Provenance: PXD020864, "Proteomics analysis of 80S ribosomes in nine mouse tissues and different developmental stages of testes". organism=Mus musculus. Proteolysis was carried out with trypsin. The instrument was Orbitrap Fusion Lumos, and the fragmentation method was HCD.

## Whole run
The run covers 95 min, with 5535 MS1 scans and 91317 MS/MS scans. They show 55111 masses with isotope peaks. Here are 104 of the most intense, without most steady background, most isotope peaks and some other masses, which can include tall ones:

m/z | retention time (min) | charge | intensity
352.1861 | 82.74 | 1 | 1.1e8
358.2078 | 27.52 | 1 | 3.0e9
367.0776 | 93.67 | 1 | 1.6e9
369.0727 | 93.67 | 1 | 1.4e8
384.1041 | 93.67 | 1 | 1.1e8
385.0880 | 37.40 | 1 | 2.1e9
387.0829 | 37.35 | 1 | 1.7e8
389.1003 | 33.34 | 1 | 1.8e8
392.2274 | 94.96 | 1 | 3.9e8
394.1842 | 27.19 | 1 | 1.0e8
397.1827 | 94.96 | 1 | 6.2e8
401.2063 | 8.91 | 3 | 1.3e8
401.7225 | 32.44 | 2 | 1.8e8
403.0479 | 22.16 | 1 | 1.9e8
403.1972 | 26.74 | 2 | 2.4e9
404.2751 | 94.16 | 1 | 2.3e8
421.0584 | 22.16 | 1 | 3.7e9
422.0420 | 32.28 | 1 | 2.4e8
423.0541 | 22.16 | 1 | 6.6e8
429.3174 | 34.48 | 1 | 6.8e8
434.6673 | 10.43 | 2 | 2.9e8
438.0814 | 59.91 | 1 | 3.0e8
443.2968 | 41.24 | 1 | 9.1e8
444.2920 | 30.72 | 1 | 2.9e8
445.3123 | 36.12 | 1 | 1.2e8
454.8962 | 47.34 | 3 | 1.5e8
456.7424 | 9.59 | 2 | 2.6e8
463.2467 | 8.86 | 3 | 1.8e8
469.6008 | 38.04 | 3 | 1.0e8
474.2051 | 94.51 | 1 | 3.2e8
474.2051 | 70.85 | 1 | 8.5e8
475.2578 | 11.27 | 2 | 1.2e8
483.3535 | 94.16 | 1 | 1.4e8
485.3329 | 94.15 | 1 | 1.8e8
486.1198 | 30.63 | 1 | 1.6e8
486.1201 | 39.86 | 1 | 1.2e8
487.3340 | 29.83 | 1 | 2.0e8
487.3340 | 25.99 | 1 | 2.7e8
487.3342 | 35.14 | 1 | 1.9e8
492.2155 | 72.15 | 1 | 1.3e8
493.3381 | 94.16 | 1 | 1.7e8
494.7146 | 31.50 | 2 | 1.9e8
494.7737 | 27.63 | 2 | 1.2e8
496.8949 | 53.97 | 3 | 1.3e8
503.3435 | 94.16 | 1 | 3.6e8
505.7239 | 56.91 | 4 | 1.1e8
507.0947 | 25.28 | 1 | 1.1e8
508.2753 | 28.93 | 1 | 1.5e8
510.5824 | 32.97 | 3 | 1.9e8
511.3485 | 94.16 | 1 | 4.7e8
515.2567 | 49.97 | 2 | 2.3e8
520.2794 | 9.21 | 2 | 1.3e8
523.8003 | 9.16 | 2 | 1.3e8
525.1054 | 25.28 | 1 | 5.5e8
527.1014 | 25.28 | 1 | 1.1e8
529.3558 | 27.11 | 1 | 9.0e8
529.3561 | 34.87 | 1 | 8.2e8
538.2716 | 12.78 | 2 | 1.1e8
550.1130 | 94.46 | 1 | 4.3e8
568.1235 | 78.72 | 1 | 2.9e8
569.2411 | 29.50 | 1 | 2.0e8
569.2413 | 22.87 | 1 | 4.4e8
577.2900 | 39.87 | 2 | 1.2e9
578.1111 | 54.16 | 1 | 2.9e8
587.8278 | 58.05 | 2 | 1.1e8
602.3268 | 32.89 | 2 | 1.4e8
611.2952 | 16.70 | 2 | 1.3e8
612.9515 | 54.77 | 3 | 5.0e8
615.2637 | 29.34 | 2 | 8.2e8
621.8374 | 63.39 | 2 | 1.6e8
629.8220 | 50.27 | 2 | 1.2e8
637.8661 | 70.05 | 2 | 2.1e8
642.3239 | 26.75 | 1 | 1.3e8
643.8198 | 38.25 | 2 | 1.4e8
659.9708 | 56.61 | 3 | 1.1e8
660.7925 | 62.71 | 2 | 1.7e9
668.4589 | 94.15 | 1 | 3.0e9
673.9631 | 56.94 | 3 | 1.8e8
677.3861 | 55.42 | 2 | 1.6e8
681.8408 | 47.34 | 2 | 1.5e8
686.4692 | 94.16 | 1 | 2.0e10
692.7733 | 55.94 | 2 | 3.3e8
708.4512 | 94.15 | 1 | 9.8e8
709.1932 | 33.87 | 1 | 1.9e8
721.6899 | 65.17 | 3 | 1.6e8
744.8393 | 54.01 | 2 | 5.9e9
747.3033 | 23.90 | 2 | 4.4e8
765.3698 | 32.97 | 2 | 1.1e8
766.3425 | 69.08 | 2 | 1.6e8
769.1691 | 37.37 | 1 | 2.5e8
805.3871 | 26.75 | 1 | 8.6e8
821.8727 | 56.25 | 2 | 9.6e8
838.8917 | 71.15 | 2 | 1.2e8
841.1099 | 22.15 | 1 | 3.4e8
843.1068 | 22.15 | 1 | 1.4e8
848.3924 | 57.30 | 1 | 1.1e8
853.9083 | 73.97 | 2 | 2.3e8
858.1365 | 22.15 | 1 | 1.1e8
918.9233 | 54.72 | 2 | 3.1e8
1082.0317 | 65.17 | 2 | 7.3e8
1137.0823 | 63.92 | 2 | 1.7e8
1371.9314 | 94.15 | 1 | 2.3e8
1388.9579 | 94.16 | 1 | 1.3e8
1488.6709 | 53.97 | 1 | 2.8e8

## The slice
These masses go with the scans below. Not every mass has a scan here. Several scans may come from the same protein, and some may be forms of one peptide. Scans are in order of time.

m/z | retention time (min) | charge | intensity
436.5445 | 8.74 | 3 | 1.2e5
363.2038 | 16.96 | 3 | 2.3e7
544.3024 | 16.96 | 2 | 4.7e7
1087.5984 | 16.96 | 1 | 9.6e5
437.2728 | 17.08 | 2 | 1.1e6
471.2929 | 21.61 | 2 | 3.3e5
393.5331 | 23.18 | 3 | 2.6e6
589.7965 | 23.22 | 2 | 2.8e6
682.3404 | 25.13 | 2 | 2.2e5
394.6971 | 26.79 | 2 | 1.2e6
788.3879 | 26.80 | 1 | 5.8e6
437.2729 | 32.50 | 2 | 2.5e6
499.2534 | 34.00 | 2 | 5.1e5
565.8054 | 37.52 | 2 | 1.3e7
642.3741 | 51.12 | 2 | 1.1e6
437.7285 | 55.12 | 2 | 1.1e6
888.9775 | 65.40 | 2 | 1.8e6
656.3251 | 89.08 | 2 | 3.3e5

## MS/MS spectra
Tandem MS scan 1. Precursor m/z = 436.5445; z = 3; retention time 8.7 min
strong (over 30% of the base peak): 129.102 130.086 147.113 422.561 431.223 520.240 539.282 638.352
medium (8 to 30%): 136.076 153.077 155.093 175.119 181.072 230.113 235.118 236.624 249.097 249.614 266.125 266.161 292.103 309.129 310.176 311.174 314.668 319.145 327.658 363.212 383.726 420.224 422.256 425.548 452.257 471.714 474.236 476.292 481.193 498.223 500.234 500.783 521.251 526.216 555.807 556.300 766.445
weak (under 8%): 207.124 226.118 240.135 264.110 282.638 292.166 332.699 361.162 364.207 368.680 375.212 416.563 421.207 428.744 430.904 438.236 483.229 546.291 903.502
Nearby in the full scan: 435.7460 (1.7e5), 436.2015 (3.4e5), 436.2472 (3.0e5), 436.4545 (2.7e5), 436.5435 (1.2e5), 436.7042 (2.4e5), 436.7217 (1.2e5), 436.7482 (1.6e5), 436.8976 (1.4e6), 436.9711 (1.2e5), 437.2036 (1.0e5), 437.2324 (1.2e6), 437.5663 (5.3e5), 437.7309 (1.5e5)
Peak labels: 147.113 = y1 +K | 638.352 = y5 | 266.125 = b2 +HQ | 129.102 = y1-H2O | 130.086 = y1-NH3 | 368.680 = y6-NH3^2+ | 249.097 = b2-NH3
Call: HQDATDSKEFK with an M+2 precursor (prob. 0.35)

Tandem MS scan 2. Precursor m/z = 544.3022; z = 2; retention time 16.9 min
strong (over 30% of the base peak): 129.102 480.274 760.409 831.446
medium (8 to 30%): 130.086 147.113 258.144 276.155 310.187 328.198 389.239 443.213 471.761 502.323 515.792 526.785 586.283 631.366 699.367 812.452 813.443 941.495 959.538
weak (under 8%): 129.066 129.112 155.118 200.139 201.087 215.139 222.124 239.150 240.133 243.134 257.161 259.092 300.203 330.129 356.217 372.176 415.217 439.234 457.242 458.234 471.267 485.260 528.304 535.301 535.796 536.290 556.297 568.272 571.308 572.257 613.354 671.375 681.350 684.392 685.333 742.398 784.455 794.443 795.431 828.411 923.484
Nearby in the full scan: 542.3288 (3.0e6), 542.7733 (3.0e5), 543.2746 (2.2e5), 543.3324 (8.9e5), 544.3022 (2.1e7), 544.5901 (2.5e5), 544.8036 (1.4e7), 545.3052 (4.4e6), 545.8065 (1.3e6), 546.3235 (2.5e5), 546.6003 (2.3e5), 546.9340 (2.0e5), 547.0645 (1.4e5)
Peak labels: 147.113 = y1 +K | 276.155 = y2 +E | 389.239 = y3 +L | 502.323 = y4 +I | 631.366 = y5 +E | 760.409 = y6 +E | 831.446 = y7 +A | 959.538 = y8 +K | 480.274 = y8^2+ | 515.792 = y9^2+ +A | 129.066 = b2 +GA | 257.161 = b3 +K | 328.198 = b4 +A | 457.242 = b5 +E | 586.283 = b6 +E | 699.367 = b7 +I | 812.452 = b8 +L | 941.495 = b9 +E | 129.102 = y1-H2O | 130.086 = y1-NH3 | 258.144 = y2-H2O | 613.354 = y5-H2O | 742.398 = y6-H2O | 813.443 = y7-H2O | 471.267 = y8-H2O^2+ | 471.761 = y8-NH3^2+ | 239.150 = b3-H2O | 240.133 = b3-NH3 | 310.187 = b4-H2O | 439.234 = b5-H2O | 568.272 = b6-H2O | 681.350 = b7-H2O | 794.443 = b8-H2O | 795.431 = b8-NH3 | 923.484 = b9-H2O | 300.203 = a4 | 671.375 = a7 | 784.455 = a8 | 535.301 = p-H2O^2+ | 200.139 = internal AK | 201.087 = internal AE | 215.139 = internal EI-CO | 243.134 = internal EI | 259.092 = internal EE | 330.129 = internal AEE | 356.217 = internal EIL | 372.176 = internal EEI | 443.213 = internal AEEI | 485.260 = internal EEIL
Call: GAKAEEILEK (prob. 0.99)

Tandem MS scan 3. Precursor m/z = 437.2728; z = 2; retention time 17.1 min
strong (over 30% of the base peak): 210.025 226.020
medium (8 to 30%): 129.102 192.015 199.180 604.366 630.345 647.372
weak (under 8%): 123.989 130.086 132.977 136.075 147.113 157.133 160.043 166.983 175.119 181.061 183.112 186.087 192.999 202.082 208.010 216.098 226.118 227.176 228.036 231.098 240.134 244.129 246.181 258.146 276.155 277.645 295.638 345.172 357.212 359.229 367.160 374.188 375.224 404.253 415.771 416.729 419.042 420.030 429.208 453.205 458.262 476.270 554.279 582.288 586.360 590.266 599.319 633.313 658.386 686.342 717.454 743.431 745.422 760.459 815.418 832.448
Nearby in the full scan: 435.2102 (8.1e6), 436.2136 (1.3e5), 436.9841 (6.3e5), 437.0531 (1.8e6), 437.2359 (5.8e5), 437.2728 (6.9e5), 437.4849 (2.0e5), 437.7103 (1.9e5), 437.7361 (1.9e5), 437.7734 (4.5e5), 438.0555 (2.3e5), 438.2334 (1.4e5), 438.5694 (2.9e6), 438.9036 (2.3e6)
Peak labels: 147.113 = y1 +K | 246.181 = y2 +V | 375.224 = y3 +E | 476.270 = y4 +T | 647.372 = y5 +K(+43.01) | 760.459 = y6 +I | 227.176 = b2 +II | 129.102 = y1-H2O | 130.086 = y1-NH3 | 357.212 = y3-H2O | 458.262 = y4-H2O | 630.345 = y5-NH3 | 743.431 = y6-NH3 | 199.180 = a2
Call: IIK(+43.01)TEVK (prob. 0.65); or (+43.01)-IIKTEVK (prob. 0.25)

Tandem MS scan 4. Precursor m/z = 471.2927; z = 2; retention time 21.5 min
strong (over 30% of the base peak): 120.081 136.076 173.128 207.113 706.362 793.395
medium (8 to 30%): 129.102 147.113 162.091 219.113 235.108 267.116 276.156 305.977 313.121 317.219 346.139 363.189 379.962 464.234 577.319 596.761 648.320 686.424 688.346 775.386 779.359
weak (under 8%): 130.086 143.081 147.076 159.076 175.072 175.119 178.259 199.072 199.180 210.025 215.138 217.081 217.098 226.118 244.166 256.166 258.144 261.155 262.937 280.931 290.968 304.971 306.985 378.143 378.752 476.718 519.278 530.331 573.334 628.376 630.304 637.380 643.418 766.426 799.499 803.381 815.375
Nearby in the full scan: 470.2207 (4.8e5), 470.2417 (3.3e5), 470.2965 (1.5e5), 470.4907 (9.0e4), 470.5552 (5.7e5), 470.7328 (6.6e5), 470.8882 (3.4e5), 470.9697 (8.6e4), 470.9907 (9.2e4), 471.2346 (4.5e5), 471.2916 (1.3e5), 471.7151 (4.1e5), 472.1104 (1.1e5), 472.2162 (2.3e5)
Peak labels: 147.113 = y1 +K | 244.166 = y2 +P | 573.334 = y5 +K(+43.01)AS | 686.424 = y6 +L | 799.499 = y7 +I | 143.081 = b2 +AA | 256.166 = b3 +I | 129.102 = y1-H2O | 130.086 = y1-NH3
Call: AAILK(+43.01)ASPK (prob. 0.40)

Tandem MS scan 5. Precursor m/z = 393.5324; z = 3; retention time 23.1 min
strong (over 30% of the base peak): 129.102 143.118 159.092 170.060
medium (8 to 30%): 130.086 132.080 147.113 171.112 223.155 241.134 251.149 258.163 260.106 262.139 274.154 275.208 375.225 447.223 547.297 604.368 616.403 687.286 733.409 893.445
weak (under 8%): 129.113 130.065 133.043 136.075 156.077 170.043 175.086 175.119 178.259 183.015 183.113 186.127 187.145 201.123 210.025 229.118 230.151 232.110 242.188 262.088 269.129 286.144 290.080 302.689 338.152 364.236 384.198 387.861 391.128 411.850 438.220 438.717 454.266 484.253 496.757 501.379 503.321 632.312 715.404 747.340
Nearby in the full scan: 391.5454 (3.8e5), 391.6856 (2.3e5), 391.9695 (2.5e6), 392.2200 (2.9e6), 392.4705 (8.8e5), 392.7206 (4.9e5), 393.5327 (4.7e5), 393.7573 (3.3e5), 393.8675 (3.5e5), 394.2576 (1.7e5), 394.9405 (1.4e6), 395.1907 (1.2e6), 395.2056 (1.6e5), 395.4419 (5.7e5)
Peak labels: 147.113 = y1 +K | 262.139 = y2 +D | 375.225 = y3 +L | 503.321 = y4 +K | 604.368 = y5 +T | 302.689 = y5^2+ | 733.409 = y6 +E | 893.445 = y7 +C(+57.02) | 447.223 = y7^2+ | 496.757 = y8^2+ +V | 129.102 = y1-H2O | 130.086 = y1-NH3 | 715.404 = y6-H2O | 438.220 = y7-H2O^2+ | 438.717 = y7-NH3^2+ | 258.163 = a2 | 387.861 = p-NH3^3+ | 391.128 = internal C(+57.02)ET | 133.043 = imm. C(cam) | 159.092 = imm. W
Call: WVC(+57.02)ETKLDK (prob. 0.99)

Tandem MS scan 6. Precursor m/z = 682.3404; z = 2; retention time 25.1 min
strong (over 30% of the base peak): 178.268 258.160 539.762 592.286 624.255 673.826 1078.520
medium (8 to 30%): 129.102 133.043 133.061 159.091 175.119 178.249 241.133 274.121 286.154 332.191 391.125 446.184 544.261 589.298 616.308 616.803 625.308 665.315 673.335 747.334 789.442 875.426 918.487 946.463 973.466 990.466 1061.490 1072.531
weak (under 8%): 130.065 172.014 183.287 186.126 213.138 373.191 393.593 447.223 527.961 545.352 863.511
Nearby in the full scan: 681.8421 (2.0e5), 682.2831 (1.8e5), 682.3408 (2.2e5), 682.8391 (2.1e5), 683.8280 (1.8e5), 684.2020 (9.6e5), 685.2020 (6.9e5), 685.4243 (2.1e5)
Relative to scan 5, the neutral mass is about 185.09 Da heavier. Moved by the same mass, divided by the ion's charge: scan 5's y2 to 447.223 (y4 here), y5 to 789.442 (y7 here), y6 to 918.487 (y8 here), y7 to 1078.520 (y9 here), y7^2+ to 539.762 (y9^2+ here).
Peak labels: 133.061 = y1 +N | 332.191 = y3 +KA | 447.223 = y4 +D | 789.442 = y7 +TKL | 918.487 = y8 +E | 1078.520 = y9 +C(+57.02) | 539.762 = y9^2+ | 589.298 = y10^2+ +V | 286.154 = b2 +WV | 446.184 = b3 +C(+57.02) | 616.308 = b10^2+ | 1061.490 = y9-NH3 | 258.160 = a2 | 673.335 = p-H2O^2+ | 673.826 = p-NH3^2+ | 391.125 = internal C(+57.02)ET | 133.043 = imm. C(cam) | 159.091 = imm. W
Call: WVC(+57.02)ETKLDKAN (prob. 0.90)

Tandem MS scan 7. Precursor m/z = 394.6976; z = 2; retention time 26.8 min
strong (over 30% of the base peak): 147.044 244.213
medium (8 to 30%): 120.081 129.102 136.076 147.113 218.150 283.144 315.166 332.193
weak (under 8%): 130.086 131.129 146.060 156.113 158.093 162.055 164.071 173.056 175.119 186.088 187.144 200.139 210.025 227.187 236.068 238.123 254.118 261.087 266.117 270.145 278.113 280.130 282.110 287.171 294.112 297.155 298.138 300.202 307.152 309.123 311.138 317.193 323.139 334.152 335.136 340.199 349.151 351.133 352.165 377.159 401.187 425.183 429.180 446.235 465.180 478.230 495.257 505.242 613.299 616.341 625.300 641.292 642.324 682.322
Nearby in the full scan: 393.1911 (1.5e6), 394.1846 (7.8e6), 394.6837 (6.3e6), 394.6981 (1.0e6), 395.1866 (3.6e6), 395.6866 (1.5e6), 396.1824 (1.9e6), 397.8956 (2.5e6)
Peak labels: 175.119 = y1 +R | 446.235 = y4 +GDV | 616.341 = y6 +GL | 173.056 = b2 +DG | 158.093 = y1-NH3
Call: DGGLGDVR (prob. 0.90)

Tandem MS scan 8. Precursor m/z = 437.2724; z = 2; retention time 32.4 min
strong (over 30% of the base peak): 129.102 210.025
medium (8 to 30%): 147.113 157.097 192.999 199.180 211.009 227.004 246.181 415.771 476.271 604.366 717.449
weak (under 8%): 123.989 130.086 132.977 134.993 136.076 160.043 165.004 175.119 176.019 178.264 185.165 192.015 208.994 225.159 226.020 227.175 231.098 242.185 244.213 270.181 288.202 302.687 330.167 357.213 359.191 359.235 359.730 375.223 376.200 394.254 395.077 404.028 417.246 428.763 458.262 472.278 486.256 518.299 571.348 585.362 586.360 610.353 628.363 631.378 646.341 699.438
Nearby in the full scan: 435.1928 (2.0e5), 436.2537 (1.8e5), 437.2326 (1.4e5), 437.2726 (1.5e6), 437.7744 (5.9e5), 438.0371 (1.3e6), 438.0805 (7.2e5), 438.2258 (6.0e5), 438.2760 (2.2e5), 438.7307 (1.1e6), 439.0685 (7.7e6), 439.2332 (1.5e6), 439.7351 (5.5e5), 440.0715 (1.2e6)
Peak labels: 147.113 = y1 +K | 246.181 = y2 +V | 375.223 = y3 +E | 476.271 = y4 +T | 604.366 = y5 +K | 302.687 = y5^2+ | 717.449 = y6 +I | 157.097 = b1 +(+43.01)-I | 270.181 = b2 +I | 628.363 = b5 +KTE | 130.086 = y1-NH3 | 357.213 = y3-H2O | 458.262 = y4-H2O | 586.360 = y5-H2O | 699.438 = y6-H2O | 610.353 = b5-H2O | 129.102 = a1 | 242.185 = a2 | 428.763 = p-NH3^2+ | 330.167 = internal TEV | 359.191 = internal KTE | 472.278 = internal IKTE
Call: (+43.01)-IIKTEVK (prob. 0.90)

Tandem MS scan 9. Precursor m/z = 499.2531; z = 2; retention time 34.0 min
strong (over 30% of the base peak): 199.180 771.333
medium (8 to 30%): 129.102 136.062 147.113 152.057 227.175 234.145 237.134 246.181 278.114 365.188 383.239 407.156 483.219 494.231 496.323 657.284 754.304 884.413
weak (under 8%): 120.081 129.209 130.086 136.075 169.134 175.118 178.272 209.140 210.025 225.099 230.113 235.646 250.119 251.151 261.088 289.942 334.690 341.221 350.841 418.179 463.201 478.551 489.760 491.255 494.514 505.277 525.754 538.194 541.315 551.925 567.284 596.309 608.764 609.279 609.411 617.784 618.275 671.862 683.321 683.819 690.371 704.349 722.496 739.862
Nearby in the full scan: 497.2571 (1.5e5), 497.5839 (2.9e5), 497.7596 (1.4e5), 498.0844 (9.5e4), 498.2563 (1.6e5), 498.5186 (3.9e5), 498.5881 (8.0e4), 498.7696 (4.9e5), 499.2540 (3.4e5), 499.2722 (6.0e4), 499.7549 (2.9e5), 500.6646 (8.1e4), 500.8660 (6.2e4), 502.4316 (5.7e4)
Peak labels: 147.113 = y1 +K | 234.145 = y2 +S | 365.188 = y3 +M | 494.231 = y4 +E | 657.284 = y5 +Y | 771.333 = y6 +N | 884.413 = y7 +I | 227.175 = b2 +LI | 341.221 = b3 +N | 129.102 = y1-H2O | 130.086 = y1-NH3 | 754.304 = y6-NH3 | 199.180 = a2 | 250.119 = internal NY-CO | 261.088 = internal EM | 278.114 = internal NY | 407.156 = internal NYE | 538.194 = internal NYEM | 136.075 = imm. Y
Call: LINYEMSK (prob. 0.99)
Another precursor seems to contribute: QQKDLTEDHSSLLLHVK (4+), giving 246.181 = y2 | 383.239 = y3 | 496.323 = y4 | 609.411 = y5 | 722.496 = y6

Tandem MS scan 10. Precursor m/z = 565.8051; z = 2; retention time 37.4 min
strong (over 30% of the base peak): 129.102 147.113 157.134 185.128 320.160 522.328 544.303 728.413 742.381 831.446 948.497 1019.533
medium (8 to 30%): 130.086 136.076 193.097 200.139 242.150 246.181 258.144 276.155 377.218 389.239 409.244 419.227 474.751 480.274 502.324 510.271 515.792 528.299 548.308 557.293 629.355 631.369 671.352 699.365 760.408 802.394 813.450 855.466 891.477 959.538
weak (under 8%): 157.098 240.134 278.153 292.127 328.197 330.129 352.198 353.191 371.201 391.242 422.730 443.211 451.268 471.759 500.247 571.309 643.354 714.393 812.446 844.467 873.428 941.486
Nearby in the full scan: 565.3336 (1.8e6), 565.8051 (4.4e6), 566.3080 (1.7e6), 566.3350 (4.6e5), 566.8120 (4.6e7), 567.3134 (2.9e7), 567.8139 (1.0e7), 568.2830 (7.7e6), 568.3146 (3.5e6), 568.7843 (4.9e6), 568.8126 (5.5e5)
Compared with scan 2, this peptide measures about 43.01 Da heavier. Recurring here: that scan's y3, y4, y5, y6, y7, y8, y8^2+ and y9^2+. Moved by the same mass: that scan's b4 to 371.201, b5 to 500.247.
Peak labels: 147.113 = y1 +K | 276.155 = y2 +E | 389.239 = y3 +L | 502.324 = y4 +I | 631.369 = y5 +E | 760.408 = y6 +E | 831.446 = y7 +A | 959.538 = y8 +K | 480.274 = y8^2+ | 515.792 = y9^2+ +A | 371.201 = b4 | 500.247 = b5 +E | 129.102 = y1-H2O | 130.086 = y1-NH3 | 258.144 = y2-H2O | 471.759 = y8-NH3^2+ | 353.191 = b4-H2O | 419.227 = b8-H2O^2+ | 557.293 = p-NH3^2+ | 330.129 = internal AEE | 443.211 = internal AEEI
Call: (+43.01)-GAKAEEILEK (prob. 0.85)

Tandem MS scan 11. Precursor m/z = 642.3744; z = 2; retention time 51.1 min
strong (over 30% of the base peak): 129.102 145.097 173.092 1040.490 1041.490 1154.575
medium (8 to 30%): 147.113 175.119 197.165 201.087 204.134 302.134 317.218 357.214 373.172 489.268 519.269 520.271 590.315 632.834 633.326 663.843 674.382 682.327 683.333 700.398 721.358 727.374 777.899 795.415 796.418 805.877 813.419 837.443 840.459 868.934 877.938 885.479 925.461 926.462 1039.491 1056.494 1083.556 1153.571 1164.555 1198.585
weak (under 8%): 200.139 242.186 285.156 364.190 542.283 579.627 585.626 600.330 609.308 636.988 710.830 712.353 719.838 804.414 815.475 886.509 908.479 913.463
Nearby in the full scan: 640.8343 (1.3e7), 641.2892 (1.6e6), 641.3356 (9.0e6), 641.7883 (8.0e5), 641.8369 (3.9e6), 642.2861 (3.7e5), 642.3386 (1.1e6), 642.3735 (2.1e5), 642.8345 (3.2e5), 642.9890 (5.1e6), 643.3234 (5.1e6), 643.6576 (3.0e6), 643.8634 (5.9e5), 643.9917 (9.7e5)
Peak labels: 147.113 = y1 +K | 815.475 = y9 | 886.509 = y10 +A | 129.102 = y1-H2O | 200.139 = y2-H2O
Call: AAIAAAAAAAAAK(+43.01)AK (prob. 0.40)

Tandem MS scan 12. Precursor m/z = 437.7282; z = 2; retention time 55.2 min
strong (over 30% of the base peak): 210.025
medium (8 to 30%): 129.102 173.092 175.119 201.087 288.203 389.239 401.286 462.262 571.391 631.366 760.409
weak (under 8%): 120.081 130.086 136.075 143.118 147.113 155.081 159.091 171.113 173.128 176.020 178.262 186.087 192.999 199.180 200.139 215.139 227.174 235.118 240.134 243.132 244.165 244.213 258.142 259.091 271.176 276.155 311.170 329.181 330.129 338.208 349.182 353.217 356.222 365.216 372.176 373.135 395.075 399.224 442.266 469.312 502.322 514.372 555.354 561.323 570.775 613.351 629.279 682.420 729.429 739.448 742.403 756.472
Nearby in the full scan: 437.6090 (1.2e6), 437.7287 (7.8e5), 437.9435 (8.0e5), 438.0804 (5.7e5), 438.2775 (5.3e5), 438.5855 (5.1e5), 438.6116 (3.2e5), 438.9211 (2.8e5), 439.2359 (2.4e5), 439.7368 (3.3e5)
Compared with scan 10, the neutral mass is about 256.15 Da lighter. Recurring here: that scan's y1, y2, y3, y4, y5 and y6.
Peak labels: 147.113 = y1 +K | 276.155 = y2 +E | 389.239 = y3 +L | 502.322 = y4 +I | 631.366 = y5 +E | 760.409 = y6 +E | 373.135 = b3 +(+43.01)-AEE | 129.102 = y1-H2O | 130.086 = y1-NH3 | 258.142 = y2-H2O | 613.351 = y5-H2O | 742.403 = y6-H2O
Call: (+43.01)-AEEILEK (prob. 0.85)

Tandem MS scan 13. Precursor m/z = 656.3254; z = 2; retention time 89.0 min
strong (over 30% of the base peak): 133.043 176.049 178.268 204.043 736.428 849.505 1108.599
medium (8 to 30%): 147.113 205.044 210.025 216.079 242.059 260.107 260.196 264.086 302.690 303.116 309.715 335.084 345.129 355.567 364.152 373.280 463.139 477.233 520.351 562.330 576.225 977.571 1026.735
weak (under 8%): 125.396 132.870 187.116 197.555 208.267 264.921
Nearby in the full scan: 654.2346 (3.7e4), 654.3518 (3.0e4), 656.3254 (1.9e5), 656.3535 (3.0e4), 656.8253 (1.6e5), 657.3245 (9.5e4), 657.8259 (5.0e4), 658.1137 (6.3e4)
Peak labels: 147.113 = y1 +K | 260.196 = y2 +L | 373.280 = y3 +I | 520.351 = y4 +F | 736.428 = y6 +TD | 849.505 = y7 +L | 977.571 = y8 +Q | 1108.599 = y9 +M | 204.043 = b1 +(+43.01)-C(+57.02) | 335.084 = b2 +M | 463.139 = b3 +Q | 576.225 = b4 +L | 176.049 = a1 | 260.107 = internal MQ | 364.152 = internal TDF | 477.233 = internal LTDF | 133.043 = imm. C(cam)
Call: (+43.01)-C(+57.02)MQLTDFILK (prob. 0.90)

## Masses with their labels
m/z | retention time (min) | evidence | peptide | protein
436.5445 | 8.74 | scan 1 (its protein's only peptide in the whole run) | HQDATDSKEFK with an M+2 precursor (only a guess) | Epc1, if the peptide is right (rests on one peptide)
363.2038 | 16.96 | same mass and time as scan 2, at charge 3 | GAKAEEILEK | Rpl11
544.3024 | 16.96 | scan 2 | GAKAEEILEK | Rpl11
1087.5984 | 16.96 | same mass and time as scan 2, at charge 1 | GAKAEEILEK | Rpl11
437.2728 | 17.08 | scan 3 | IIK(+43.01)TEVK (site uncertain) | Rpl14
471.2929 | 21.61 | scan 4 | AAILK(+43.01)ASPK (only a guess) | Rpl14, if the peptide is right
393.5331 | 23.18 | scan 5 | WVC(+57.02)ETKLDK | Asgr1
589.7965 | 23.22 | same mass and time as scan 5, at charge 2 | WVC(+57.02)ETKLDK | Asgr1
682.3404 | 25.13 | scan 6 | WVC(+57.02)ETKLDKAN | Asgr1
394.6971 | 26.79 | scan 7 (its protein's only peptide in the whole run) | DGGLGDVR | Epc1 (rests on one peptide)
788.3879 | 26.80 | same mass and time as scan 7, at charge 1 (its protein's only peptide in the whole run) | DGGLGDVR | Epc1 (rests on one peptide)
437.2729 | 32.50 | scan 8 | (+43.01)-IIKTEVK | Rpl14
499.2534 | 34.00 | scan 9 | LINYEMSK | Mpc1
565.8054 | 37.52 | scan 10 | (+43.01)-GAKAEEILEK | Rpl11
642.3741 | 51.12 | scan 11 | AAIAAAAAAAAAK(+43.01)AK (only a guess) | Rpl14, if the peptide is right
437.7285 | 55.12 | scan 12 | (+43.01)-AEEILEK | Rpl11
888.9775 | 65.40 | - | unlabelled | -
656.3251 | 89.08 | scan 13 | (+43.01)-C(+57.02)MQLTDFILK | Rpl14

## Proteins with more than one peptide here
- Scans 2, 10 and 12: 2 peptides of Large ribosomal subunit protein uL5 (Rpl11, Q9CXW4). These scans cover residues 76-85 of its 178 residues.
- Scans 3, 8 and 13: 2 peptides of Large ribosomal subunit protein eL14 (Rpl14, Q9CR57). These scans cover residues 54-63 and 122-128 of its 217 residues. Scans 4 and 11 may belong here too.
- Scans 5 and 6: 2 peptides of Asialoglycoprotein receptor 1 (Asgr1, P34927). These scans cover residues 274-284 of its 284 residues.